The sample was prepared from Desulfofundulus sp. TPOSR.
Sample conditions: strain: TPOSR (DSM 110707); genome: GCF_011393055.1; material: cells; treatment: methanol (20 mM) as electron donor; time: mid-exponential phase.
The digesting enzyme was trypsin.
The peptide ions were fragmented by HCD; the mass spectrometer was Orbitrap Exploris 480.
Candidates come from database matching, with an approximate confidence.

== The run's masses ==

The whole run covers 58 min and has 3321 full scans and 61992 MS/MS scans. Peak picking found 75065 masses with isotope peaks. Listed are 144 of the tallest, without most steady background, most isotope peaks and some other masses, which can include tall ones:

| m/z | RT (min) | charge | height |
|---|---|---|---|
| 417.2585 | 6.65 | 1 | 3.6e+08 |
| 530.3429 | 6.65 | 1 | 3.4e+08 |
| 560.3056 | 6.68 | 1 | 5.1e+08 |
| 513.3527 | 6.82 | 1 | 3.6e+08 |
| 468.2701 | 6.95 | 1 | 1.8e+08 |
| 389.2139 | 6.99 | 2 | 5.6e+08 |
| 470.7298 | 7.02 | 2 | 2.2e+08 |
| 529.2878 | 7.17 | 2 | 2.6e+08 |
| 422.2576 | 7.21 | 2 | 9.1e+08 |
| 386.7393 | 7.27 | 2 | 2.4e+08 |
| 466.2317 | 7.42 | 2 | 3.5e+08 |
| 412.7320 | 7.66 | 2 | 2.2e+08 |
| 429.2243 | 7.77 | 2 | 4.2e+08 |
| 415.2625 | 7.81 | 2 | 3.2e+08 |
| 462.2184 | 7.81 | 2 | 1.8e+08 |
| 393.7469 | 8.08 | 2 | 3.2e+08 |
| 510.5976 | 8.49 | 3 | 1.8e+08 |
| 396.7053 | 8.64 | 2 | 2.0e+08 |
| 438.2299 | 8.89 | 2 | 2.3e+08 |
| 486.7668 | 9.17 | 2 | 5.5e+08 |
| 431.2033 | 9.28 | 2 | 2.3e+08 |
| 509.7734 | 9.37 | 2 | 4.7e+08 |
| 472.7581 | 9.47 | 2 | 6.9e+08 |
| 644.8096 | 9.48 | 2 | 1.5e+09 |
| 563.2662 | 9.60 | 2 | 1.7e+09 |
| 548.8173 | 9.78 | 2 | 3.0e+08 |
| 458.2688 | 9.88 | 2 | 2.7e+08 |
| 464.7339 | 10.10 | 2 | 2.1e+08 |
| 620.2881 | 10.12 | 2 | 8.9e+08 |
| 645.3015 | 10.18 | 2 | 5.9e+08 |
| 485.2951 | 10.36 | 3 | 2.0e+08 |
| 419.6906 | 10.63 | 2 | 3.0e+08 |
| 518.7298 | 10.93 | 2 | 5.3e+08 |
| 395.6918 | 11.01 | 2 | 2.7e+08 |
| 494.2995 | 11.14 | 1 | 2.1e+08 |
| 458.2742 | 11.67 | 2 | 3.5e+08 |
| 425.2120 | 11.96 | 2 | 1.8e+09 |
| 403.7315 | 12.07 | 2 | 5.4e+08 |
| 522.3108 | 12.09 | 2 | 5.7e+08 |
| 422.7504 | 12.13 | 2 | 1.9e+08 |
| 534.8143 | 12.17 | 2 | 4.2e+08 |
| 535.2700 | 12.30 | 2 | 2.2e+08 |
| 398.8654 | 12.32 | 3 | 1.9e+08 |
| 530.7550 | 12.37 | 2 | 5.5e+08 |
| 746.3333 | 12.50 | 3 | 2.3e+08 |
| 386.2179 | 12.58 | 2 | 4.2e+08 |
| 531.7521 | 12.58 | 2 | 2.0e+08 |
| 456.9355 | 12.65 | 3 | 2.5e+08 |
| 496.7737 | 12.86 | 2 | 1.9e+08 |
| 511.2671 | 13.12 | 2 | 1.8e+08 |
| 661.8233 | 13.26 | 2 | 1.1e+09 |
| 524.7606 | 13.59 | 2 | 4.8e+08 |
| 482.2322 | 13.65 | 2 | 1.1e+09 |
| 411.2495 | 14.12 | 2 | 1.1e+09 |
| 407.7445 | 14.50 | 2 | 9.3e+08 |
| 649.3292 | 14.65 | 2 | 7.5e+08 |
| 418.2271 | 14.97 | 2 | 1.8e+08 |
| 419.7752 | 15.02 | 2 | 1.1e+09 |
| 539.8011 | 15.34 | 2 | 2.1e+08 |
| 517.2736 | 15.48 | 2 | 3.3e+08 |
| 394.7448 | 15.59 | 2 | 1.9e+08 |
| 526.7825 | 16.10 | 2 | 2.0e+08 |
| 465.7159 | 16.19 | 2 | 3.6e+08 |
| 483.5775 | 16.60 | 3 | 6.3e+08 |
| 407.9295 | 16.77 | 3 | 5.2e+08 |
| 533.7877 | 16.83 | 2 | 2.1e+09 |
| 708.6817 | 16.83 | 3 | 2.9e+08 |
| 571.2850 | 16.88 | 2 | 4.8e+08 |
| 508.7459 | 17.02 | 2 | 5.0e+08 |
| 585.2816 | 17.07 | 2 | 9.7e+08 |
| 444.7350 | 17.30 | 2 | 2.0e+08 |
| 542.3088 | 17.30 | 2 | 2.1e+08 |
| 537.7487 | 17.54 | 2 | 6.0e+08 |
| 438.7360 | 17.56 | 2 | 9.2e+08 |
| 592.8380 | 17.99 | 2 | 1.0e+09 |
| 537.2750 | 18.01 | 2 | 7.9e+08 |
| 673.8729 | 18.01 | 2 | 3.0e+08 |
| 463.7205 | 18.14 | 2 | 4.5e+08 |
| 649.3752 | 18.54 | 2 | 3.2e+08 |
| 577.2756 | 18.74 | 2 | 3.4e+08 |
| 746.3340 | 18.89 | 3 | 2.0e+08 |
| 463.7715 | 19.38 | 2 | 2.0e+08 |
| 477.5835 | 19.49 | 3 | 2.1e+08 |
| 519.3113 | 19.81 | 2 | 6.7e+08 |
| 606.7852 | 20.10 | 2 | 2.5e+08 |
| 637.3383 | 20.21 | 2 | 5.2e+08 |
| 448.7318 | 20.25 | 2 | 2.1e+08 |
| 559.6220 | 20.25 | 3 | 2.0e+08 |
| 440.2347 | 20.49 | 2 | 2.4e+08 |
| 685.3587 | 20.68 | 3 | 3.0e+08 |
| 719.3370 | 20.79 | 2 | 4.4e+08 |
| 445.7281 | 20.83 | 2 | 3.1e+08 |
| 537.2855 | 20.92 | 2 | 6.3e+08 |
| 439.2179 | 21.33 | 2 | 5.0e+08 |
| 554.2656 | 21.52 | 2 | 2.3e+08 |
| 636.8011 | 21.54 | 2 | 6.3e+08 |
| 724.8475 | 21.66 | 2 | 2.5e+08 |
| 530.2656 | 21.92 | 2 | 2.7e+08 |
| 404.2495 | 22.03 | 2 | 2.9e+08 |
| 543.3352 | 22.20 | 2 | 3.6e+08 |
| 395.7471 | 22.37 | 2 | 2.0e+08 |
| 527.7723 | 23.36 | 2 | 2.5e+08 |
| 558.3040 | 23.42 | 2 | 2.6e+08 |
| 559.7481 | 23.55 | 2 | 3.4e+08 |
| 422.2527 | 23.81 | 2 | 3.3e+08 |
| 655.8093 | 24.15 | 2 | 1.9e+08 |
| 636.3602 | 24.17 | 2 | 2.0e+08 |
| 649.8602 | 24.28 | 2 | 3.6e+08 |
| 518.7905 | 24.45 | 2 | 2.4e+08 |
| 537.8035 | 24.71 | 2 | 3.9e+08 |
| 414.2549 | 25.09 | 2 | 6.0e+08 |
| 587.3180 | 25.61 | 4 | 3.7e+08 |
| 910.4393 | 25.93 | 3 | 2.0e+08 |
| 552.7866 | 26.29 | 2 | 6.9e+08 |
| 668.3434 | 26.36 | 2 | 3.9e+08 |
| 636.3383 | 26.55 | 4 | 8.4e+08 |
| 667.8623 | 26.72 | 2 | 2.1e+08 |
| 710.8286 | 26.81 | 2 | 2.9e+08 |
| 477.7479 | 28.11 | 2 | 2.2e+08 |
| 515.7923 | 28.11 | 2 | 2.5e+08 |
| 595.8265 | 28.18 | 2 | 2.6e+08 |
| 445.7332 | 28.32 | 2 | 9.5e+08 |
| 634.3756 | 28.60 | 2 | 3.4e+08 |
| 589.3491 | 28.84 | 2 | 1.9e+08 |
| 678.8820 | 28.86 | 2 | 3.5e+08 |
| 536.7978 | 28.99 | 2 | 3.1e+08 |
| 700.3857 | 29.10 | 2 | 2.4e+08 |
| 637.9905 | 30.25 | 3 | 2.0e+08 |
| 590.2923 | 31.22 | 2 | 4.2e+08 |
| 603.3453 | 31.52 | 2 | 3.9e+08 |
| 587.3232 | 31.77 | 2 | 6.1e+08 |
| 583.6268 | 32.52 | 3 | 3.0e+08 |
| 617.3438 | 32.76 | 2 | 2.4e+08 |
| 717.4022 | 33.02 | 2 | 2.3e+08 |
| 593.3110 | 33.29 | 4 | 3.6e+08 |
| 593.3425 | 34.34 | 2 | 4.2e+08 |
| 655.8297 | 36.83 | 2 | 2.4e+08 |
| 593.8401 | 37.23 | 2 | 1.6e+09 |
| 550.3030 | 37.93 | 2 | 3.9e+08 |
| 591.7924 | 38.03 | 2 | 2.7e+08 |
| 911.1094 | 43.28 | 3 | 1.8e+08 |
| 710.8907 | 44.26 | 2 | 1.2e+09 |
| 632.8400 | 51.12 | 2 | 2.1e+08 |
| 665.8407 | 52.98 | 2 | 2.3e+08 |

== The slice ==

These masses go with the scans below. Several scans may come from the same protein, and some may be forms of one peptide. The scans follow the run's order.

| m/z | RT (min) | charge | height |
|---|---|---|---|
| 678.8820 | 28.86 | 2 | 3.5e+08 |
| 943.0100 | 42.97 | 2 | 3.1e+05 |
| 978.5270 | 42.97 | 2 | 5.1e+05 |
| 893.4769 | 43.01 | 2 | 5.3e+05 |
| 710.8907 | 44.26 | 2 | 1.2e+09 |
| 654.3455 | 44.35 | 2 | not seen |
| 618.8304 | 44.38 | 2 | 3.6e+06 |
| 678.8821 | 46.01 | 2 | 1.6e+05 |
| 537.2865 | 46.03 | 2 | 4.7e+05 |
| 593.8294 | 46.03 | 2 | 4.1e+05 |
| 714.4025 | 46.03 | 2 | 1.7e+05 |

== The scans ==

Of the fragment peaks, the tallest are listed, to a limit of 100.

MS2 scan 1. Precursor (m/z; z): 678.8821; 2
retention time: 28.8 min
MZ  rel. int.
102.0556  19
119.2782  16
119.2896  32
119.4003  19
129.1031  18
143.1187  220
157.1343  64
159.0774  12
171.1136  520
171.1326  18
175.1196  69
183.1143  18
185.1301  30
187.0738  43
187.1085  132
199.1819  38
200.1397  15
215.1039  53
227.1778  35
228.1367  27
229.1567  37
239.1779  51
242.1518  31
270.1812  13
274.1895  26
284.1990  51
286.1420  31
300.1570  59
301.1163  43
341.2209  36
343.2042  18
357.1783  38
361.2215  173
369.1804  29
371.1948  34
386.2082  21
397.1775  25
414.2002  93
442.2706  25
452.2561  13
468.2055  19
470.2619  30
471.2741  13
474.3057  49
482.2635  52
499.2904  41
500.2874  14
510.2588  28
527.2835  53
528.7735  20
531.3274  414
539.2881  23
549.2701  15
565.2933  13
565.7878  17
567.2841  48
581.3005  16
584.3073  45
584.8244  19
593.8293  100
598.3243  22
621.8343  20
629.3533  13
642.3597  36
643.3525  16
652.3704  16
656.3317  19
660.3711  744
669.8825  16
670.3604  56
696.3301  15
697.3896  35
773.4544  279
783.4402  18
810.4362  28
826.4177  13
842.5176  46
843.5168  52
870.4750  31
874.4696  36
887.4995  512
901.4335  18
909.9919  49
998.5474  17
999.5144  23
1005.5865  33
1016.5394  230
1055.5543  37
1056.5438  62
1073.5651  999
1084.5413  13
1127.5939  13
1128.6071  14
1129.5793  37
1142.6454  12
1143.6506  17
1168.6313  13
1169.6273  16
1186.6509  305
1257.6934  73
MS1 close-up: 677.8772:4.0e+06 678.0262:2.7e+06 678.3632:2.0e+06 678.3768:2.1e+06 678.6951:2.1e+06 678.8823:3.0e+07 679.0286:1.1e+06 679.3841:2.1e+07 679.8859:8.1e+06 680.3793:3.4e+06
Matches:
- VALGENIEGLSVR | 99%
Source protein: Iron-containing alcohol dehydrogenase (GFC01_00315, A0A6N7IMC2, Desulfofundulus thermobenzoicus)
Ions assigned:
imm. E 102.0556
a(2) 143.1187
internal AL-28 157.1343
internal GE-28 159.0774
b(2) 171.1136
y(1) 175.1196
internal AL 185.1301
internal GE 187.0738
internal SV 187.1085
internal NI-28 200.1397
internal NI 228.1367
internal ALG 242.1518
y(2) 274.1895
b(3) 284.1990
internal LGE 300.1570
internal GEN 301.1163
b(4) 341.2209
internal ENI 357.1783
y(3) 361.2215
internal ALGE 371.1948
internal LGEN 414.2002
a(5) 442.2706
b(5)-18 452.2561
b(5) 470.2619
y(4) 474.3057
y(10)-17^2 528.7735
y(5) 531.3274
b(6)-17 567.2841
b(6) 584.3073
y(11)-18^2 584.8244
y(11)^2 593.8293
y(12)^2 629.3533
y(6)-18 642.3597
y(6)-17 643.3525
y(6) 660.3711
p-18^2 669.8825
p-17^2 670.3604
b(7) 697.3896
y(7) 773.4544
y(8)-17 870.4750
y(8) 887.4995
y(9)-17 999.5144
y(9) 1016.5394
y(10)-18 1055.5543
y(10)-17 1056.5438
y(10) 1073.5651
y(11)-18 1168.6313
y(11)-17 1169.6273
y(11) 1186.6509
y(12) 1257.6934

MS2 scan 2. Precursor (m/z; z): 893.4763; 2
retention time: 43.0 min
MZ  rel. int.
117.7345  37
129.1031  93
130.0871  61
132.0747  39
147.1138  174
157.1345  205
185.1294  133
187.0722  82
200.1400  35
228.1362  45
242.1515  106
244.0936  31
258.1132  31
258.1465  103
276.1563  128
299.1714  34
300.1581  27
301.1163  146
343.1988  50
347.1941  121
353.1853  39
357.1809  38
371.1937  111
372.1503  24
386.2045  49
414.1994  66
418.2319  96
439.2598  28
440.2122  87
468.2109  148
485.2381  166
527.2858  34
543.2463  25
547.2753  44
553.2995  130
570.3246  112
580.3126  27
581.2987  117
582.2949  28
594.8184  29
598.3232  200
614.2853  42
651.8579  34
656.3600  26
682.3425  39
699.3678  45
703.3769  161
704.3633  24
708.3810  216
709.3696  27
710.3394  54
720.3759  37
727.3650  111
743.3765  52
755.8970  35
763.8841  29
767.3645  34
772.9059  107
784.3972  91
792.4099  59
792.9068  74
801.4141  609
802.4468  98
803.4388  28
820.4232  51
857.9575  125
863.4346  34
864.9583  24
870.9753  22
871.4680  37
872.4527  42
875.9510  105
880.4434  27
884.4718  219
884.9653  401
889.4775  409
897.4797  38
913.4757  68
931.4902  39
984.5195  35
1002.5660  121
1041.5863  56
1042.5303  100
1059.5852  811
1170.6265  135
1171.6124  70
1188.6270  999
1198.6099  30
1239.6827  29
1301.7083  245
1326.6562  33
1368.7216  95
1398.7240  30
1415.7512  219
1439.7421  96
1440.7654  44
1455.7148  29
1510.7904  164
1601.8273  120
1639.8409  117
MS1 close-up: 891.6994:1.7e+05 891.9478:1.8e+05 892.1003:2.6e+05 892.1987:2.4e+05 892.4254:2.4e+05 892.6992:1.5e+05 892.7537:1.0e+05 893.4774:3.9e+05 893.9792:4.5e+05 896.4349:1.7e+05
Matches:
- ALGENIEGLSVREAAEK | 99%
Source protein: Iron-containing alcohol dehydrogenase (GFC01_00315, A0A6N7IMC2, Desulfofundulus thermobenzoicus)
Ions assigned:
y(1)-18 129.1031
y(1)-17 130.0871
y(1) 147.1138
a(2) 157.1345
b(2) 185.1294
internal GE 187.0722
internal NI-28 200.1400
internal NI 228.1362
b(3) 242.1515
internal EN 244.0936
y(2)-18 258.1465
y(2) 276.1563
internal LGE 300.1581
internal GEN 301.1163
a(4) 343.1988
y(3) 347.1941
b(4)-18 353.1853
internal ENI 357.1809
b(4) 371.1937
internal LGEN 414.1994
y(4) 418.2319
b(5)-17 468.2109
b(5) 485.2381
y(5) 547.2753
a(6) 570.3246
b(6)-18 580.3126
b(6)-17 581.2987
y(11)^2 594.8184
b(6) 598.3232
a(7) 699.3678
y(6) 703.3769
y(13)^2 708.3810
b(7)-17 710.3394
b(14)^2 720.3759
b(7) 727.3650
b(15)^2 755.8970
b(8)-17 767.3645
y(14)^2 772.9059
y(15)-18^2 792.4099
y(15)-17^2 792.9068
y(15)^2 801.4141
y(7) 802.4468
b(16)^2 820.4232
y(16)^2 857.9575
y(8)-18 871.4680
y(8)-17 872.4527
b(9)-17 880.4434
p-18^2 884.4718
p-17^2 884.9653
y(8) 889.4775
b(9) 897.4797
y(9) 1002.5660
y(10) 1059.5852
y(11)-18 1170.6265
y(11)-17 1171.6124
y(11) 1188.6270
b(12) 1239.6827
y(12) 1301.7083
b(13) 1368.7216
y(13)-17 1398.7240
y(13) 1415.7512
b(15) 1510.7904
y(15) 1601.8273
b(16) 1639.8409

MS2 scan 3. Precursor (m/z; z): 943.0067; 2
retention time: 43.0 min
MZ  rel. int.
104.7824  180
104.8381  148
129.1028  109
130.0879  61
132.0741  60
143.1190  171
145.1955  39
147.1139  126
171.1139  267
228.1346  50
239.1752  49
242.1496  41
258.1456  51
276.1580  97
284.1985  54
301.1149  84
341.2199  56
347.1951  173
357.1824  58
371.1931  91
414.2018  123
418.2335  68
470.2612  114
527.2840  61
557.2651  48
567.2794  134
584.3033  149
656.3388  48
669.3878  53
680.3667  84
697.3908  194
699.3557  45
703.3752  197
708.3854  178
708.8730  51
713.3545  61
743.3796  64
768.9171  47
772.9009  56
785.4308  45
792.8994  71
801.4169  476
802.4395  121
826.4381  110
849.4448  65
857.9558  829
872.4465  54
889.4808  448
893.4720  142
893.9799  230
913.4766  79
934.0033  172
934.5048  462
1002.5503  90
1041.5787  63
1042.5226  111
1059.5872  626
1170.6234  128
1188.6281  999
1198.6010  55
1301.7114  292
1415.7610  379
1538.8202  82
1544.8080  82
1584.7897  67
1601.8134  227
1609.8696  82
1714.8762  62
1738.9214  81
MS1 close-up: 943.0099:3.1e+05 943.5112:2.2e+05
Relative to scan 2, this peptide measures about 99.06 Da heavier. The peaks in common include that scan's y(11), y(12), y(13), y(13)^2, y(14)^2, y(15), y(15)^2 and y(16)^2. Shifted by that mass: that scan's b(2) to 284.1985 (b(3) here), b(3) to 341.2199 (b(4) here), b(4) to 470.2612 (b(5) here), b(5) to 584.3033 (b(6) here), b(6) to 697.3908 (b(7) here).
Matches:
- VALGENIEGLSVREAAEK | 99%
Source protein: Iron-containing alcohol dehydrogenase (GFC01_00315, A0A6N7IMC2, Desulfofundulus thermobenzoicus)
Ions assigned:
y(1)-18 129.1028
y(1)-17 130.0879
a(2) 143.1190
y(1) 147.1139
b(2) 171.1139
internal NI 228.1346
internal ALG 242.1496
y(2)-18 258.1456
y(2) 276.1580
b(3) 284.1985
internal GEN 301.1149
b(4) 341.2199
y(3) 347.1951
internal ALGE 371.1931
internal LGEN 414.2018
y(4) 418.2335
b(5) 470.2612
b(6)-17 567.2794
b(6) 584.3033
b(7)-17 680.3667
b(7) 697.3908
y(6) 703.3752
y(13)^2 708.3854
y(14)^2 772.9009
y(7)-17 785.4308
y(15)-17^2 792.8994
y(15)^2 801.4169
y(7) 802.4395
b(8) 826.4381
y(16)-17^2 849.4448
y(16)^2 857.9558
y(8)-17 872.4465
y(8) 889.4808
y(17)^2 893.4720
y(17)^2+i 893.9799
p-18^2 934.0033
p-17^2 934.5048
y(9) 1002.5503
y(10)-18 1041.5787
y(10) 1059.5872
y(11)-18 1170.6234
y(11) 1188.6281
y(12) 1301.7114
y(13) 1415.7610
b(15) 1538.8202
y(14) 1544.8080
y(15)-17 1584.7897
y(15) 1601.8134
b(16) 1609.8696
y(16) 1714.8762
b(17) 1738.9214

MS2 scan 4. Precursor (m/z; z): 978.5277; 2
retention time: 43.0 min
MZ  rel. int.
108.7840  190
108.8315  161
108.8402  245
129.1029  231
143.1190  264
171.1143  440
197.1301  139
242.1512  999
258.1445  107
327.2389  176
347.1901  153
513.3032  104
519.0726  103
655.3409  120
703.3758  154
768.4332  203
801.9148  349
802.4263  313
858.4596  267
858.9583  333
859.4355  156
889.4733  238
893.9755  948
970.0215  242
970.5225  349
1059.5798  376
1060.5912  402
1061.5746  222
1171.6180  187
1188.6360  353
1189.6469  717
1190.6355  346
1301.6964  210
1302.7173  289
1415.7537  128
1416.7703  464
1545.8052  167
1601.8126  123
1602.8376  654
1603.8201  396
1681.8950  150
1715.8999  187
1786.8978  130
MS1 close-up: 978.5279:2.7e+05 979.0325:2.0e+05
Against scan 3, the neutral mass is about 71.04 Da heavier. The two peak together, so the shorter may have broken off the longer in the ion source. The peaks in common include that scan's y(6), y(7), y(8), y(10), y(11), y(12), y(13) and y(15). Shifted by that mass: scan 3's b(2) to 242.1512 (b(3) here), b(6) to 655.3409 (b(7) here), b(7) to 768.4332 (b(8) here).
Matches:
- AVALGENIEGLSVREAAEK | 99%
Source protein: Iron-containing alcohol dehydrogenase (GFC01_00315, A0A6N7IMC2, Desulfofundulus thermobenzoicus)
Ions assigned:
y(1)-18 129.1029
a(2) 143.1190
b(2) 171.1143
b(3) 242.1512
y(2)-18 258.1445
y(3) 347.1901
b(7) 655.3409
y(6) 703.3758
b(8) 768.4332
y(7) 802.4263
y(8) 889.4733
p-17^2 970.0215
p-17^2+i 970.5225
y(10) 1059.5798
y(10)+i 1060.5912
y(11)-17 1171.6180
y(11) 1188.6360
y(12) 1301.6964
y(13) 1415.7537
y(15) 1601.8126

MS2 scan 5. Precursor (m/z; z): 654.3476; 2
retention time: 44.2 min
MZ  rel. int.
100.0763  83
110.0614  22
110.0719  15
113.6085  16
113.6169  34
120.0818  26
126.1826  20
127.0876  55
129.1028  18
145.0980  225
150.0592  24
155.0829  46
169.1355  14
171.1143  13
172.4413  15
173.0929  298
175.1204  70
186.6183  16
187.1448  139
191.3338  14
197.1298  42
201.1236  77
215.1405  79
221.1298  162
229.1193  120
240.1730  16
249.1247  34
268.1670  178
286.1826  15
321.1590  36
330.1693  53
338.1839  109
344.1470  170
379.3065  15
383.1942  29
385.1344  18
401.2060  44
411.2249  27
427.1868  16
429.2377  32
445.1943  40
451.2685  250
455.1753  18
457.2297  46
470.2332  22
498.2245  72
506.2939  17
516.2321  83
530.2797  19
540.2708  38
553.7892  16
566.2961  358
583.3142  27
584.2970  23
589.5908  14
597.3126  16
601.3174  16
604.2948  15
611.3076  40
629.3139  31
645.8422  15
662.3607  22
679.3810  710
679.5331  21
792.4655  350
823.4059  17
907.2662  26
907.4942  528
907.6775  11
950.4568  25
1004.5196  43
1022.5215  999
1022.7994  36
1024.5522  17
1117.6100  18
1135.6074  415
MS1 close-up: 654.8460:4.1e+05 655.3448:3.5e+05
Matches:
- ATLDEVIDIYR | 60%
- ATLEDVIDIYR | 15%
Ions assigned, taking the likeliest candidate:
a(2) 145.0980
b(2)-18 155.0829
b(2) 173.0929
y(1) 175.1204
internal TL-28 187.1448
internal TL-18 197.1298
internal LD-28 201.1236
internal TL 215.1405
internal LD 229.1193
b(3)-18 268.1670
y(2)-17 321.1590
internal TLD 330.1693
y(2) 338.1839
internal DEV 344.1470
b(4)-18 383.1942
b(4) 401.2060
y(3) 451.2685
internal LDEV 457.2297
y(4) 566.2961
b(6)-18 611.3076
b(6) 629.3139
p-17^2 645.8422
y(5)-17 662.3607
y(5) 679.3810
y(7) 907.4942
y(8)-18 1004.5196
y(8) 1022.5215
y(9) 1135.6074

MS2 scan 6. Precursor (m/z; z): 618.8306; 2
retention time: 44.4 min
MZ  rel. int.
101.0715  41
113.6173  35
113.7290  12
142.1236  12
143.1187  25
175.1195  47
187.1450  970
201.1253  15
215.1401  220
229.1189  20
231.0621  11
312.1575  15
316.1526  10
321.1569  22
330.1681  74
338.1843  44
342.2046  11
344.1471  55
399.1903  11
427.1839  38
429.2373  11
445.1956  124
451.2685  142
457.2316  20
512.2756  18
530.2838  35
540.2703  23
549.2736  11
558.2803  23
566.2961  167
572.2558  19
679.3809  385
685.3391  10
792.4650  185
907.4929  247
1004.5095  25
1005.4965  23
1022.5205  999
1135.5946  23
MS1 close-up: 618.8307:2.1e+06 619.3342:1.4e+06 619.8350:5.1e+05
Matches:
- TLDEVIDIYR | 70%
Ions assigned:
y(1) 175.1195
a(2) 187.1450
internal LD-28 201.1253
b(2) 215.1401
internal LD 229.1189
b(3)-18 312.1575
y(2)-17 321.1569
b(3) 330.1681
y(2) 338.1843
internal EVI 342.2046
internal DEV 344.1471
y(3) 451.2685
internal LDEV 457.2316
a(5) 530.2838
b(5)-18 540.2703
y(4)-17 549.2736
b(5) 558.2803
y(4) 566.2961
y(5) 679.3809
y(7) 907.4929
y(8)-18 1004.5095
y(8)-17 1005.4965
y(8) 1022.5205
y(9) 1135.5946

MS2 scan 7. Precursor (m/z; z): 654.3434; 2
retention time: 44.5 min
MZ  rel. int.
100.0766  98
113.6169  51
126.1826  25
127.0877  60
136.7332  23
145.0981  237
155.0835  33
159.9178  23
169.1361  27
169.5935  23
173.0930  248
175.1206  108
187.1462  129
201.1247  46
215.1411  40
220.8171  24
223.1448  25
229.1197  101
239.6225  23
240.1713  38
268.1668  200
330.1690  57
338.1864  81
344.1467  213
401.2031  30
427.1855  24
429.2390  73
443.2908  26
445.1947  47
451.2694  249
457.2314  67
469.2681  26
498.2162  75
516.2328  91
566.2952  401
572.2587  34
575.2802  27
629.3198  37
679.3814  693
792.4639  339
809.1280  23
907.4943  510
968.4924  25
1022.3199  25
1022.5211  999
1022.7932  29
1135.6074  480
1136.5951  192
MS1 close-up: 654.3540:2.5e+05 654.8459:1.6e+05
Matches:
- ATLDEVIDIYR | 40%
- ATLEDVIDIYR | 35%
Ions assigned, taking the likeliest candidate:
a(2) 145.0981
b(2)-18 155.0835
b(2) 173.0930
y(1) 175.1206
internal TL-28 187.1462
internal LD-28 201.1247
internal TL 215.1411
internal LD 229.1197
b(3)-18 268.1668
internal TLD 330.1690
y(2) 338.1864
internal DEV 344.1467
b(4) 401.2031
y(3) 451.2694
internal LDEV 457.2314
y(4) 566.2952
b(6) 629.3198
y(5) 679.3814
y(7) 907.4943
y(8) 1022.5211
y(9) 1135.6074

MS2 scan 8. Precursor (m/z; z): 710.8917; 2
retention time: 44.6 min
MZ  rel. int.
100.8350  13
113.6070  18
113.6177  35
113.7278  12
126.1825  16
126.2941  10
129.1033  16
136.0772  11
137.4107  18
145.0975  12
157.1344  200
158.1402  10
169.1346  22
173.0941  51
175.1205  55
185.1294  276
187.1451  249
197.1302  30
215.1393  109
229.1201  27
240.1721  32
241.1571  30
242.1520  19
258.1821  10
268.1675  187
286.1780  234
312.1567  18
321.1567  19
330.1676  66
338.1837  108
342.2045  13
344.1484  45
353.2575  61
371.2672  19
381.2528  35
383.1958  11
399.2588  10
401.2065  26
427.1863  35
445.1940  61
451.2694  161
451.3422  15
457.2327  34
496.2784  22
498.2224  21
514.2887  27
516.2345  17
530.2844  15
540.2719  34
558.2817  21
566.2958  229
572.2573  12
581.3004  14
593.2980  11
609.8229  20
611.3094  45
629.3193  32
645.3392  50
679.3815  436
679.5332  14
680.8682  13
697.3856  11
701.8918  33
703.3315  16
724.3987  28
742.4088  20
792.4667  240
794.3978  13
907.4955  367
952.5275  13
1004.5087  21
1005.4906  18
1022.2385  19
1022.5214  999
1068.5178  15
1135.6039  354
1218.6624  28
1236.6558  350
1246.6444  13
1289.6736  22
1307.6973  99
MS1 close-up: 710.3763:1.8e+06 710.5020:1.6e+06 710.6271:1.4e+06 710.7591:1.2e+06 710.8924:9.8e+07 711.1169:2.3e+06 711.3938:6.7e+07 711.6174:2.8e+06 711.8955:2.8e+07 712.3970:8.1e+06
Matches:
- LATLDEVIDIYR | 55%
- LATLEDVIDIYR | 20%
Ions assigned, taking the likeliest candidate:
imm. Y 136.0772
internal AT-28 145.0975
a(2) 157.1344
internal AT 173.0941
y(1) 175.1205
b(2) 185.1294
internal TL-28 187.1451
internal TL-18 197.1302
internal TL 215.1393
internal LD 229.1201
a(3) 258.1821
b(3)-18 268.1675
b(3) 286.1780
internal TLD-18 312.1567
y(2)-17 321.1567
internal TLD 330.1676
y(2) 338.1837
internal EVI 342.2045
internal DEV 344.1484
a(4) 371.2672
b(4)-18 381.2528
b(4) 399.2588
internal ATLD 401.2065
y(3) 451.2694
internal LDEV 457.2327
b(5)-18 496.2784
b(5) 514.2887
y(4) 566.2958
y(10)-18^2 609.8229
y(11)-18^2 645.3392
y(5) 679.3815
p-18^2 701.8918
b(7)-18 724.3987
b(7) 742.4088
y(7) 907.4955
y(8)-18 1004.5087
y(8)-17 1005.4906
y(8) 1022.5214
y(9) 1135.6039
y(10) 1236.6558
y(11)-18 1289.6736
y(11) 1307.6973

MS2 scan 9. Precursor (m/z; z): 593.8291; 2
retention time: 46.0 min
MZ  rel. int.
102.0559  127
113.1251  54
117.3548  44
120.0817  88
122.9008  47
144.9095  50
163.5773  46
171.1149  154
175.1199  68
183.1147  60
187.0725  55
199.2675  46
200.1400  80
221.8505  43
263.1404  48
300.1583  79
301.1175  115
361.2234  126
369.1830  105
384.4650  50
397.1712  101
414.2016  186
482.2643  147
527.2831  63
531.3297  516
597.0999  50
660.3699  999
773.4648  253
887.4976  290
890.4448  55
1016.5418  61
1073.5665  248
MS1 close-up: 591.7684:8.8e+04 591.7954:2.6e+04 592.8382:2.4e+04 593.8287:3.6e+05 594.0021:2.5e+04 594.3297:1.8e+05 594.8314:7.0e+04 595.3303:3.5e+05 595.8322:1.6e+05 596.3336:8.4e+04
Relative to scan 1, this peptide measures about 170.11 Da lighter. The peaks in common include scan 1's y(1), y(3), y(5), y(6), y(7), y(8), y(9) and y(10). Shifted by that mass: that scan's b(4) to 171.1149 (b(2) here), b(5) to 300.1583 (b(3) here), b(6) to 414.2016 (b(4) here), b(7) to 527.2831 (b(5) here).
Matches:
- LGENIEGLSVR | 99%
Source protein: Iron-containing alcohol dehydrogenase (GFC01_00315, A0A6N7IMC2, Desulfofundulus thermobenzoicus)
Ions assigned:
imm. E 102.0559
b(2) 171.1149
y(1) 175.1199
internal GE 187.0725
b(3) 300.1583
internal GEN 301.1175
y(3) 361.2234
b(4)-17 397.1712
b(4) 414.2016
b(5) 527.2831
y(5) 531.3297
y(6) 660.3699
y(7) 773.4648
y(8) 887.4976
y(9) 1016.5418
y(10) 1073.5665

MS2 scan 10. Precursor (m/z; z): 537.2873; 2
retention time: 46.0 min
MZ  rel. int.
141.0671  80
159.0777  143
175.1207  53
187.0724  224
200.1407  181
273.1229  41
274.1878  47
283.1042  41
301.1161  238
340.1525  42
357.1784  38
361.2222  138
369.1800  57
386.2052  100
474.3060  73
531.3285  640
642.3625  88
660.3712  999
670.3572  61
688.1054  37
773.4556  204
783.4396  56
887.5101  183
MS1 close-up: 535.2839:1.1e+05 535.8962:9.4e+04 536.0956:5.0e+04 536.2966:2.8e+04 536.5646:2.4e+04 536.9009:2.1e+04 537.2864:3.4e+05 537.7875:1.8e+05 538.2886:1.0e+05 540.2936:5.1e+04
Relative to scan 9, the neutral mass is about 113.08 Da lighter. The two peak together, so the shorter may have broken off the longer in the ion source. Recurring here: that scan's y(1), y(3), y(5), y(6) and y(7). Moved by the same mass: that scan's b(3) to 187.0724 (b(2) here), b(4) to 301.1161 (b(3) here).
Matches:
- GENIEGLSVR | 99%
Source protein: Iron-containing alcohol dehydrogenase (GFC01_00315, A0A6N7IMC2, Desulfofundulus thermobenzoicus)
Ions assigned:
a(2) 159.0777
y(1) 175.1207
b(2) 187.0724
a(3) 273.1229
y(2) 274.1878
b(3)-18 283.1042
b(3) 301.1161
internal ENI 357.1784
y(3) 361.2222
y(4) 474.3060
y(5) 531.3285
y(6)-18 642.3625
y(6) 660.3712
y(7) 773.4556

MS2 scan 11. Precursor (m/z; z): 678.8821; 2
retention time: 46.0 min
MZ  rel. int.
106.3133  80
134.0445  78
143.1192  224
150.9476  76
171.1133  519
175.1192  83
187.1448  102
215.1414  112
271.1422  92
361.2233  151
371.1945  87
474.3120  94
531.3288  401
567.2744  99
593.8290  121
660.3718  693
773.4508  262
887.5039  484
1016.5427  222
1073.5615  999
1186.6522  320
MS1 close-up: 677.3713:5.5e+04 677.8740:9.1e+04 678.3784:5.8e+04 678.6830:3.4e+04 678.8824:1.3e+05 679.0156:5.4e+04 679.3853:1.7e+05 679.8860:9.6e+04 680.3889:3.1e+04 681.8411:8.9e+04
The same precursor as scan 1, but 17 min later. The peaks in common include that scan's y(5), y(6), y(7), y(8), y(9), y(10), y(11) and y(11)^2.
Matches:
- VALGENIEGLSVR | 99%
Source protein: Iron-containing alcohol dehydrogenase (GFC01_00315, A0A6N7IMC2, Desulfofundulus thermobenzoicus)
Ions assigned:
a(2) 143.1192
b(2) 171.1133
y(1) 175.1192
y(3) 361.2233
internal ALGE 371.1945
y(4) 474.3120
y(5) 531.3288
b(6)-17 567.2744
y(11)^2 593.8290
y(6) 660.3718
y(7) 773.4508
y(8) 887.5039
y(9) 1016.5427
y(10) 1073.5615
y(11) 1186.6522

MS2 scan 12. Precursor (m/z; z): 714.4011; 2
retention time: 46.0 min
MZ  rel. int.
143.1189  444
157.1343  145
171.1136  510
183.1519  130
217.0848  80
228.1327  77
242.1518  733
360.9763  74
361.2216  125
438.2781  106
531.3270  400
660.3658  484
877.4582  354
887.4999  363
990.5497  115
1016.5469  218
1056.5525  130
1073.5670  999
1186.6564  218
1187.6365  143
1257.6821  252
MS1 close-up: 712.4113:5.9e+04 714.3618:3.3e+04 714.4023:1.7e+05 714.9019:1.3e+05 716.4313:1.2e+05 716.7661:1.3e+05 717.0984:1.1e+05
Compared with scan 1, this peptide measures about 71.04 Da heavier. Recurring here: that scan's y(3), y(5), y(6), y(8), y(9), y(10), y(11) and y(12). Shifted by that mass: that scan's b(2) to 242.1518 (b(3) here).
Matches:
- AVALGENIEGLSVR | 99%
Source protein: Iron-containing alcohol dehydrogenase (GFC01_00315, A0A6N7IMC2, Desulfofundulus thermobenzoicus)
Ions assigned:
a(2) 143.1189
b(2) 171.1136
b(3) 242.1518
y(3) 361.2216
y(5) 531.3270
y(6) 660.3658
y(8) 887.4999
y(9) 1016.5469
y(10)-17 1056.5525
y(10) 1073.5670
y(11) 1186.6564
y(12) 1257.6821

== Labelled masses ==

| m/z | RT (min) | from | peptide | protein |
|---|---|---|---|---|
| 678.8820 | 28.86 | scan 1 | VALGENIEGLSVR | Iron-containing alcohol dehydrogenase (A0A6N7IMC2) |
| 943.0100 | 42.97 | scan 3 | VALGENIEGLSVREAAEK | Iron-containing alcohol dehydrogenase (A0A6N7IMC2) |
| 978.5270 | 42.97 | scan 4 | AVALGENIEGLSVREAAEK | Iron-containing alcohol dehydrogenase (A0A6N7IMC2) |
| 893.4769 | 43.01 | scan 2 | ALGENIEGLSVREAAEK | Iron-containing alcohol dehydrogenase (A0A6N7IMC2) |
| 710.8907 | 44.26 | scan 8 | LATLDEVIDIYR (uncertain) | - |
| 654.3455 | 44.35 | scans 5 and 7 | ATLDEVIDIYR (uncertain) | - |
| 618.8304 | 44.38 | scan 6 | TLDEVIDIYR (uncertain) | - |
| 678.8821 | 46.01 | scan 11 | VALGENIEGLSVR | Iron-containing alcohol dehydrogenase (A0A6N7IMC2) |
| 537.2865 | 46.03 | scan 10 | GENIEGLSVR | Iron-containing alcohol dehydrogenase (A0A6N7IMC2) |
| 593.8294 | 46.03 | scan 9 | LGENIEGLSVR | Iron-containing alcohol dehydrogenase (A0A6N7IMC2) |
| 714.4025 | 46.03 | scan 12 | AVALGENIEGLSVR | Iron-containing alcohol dehydrogenase (A0A6N7IMC2) |

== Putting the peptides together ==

- Scans 1, 2, 3, 4, 9, 10, 11 and 12: 7 peptides of Iron-containing alcohol dehydrogenase (GFC01_00315, A0A6N7IMC2, Desulfofundulus thermobenzoicus). These scans cover residues 308-326 of its 387 residues.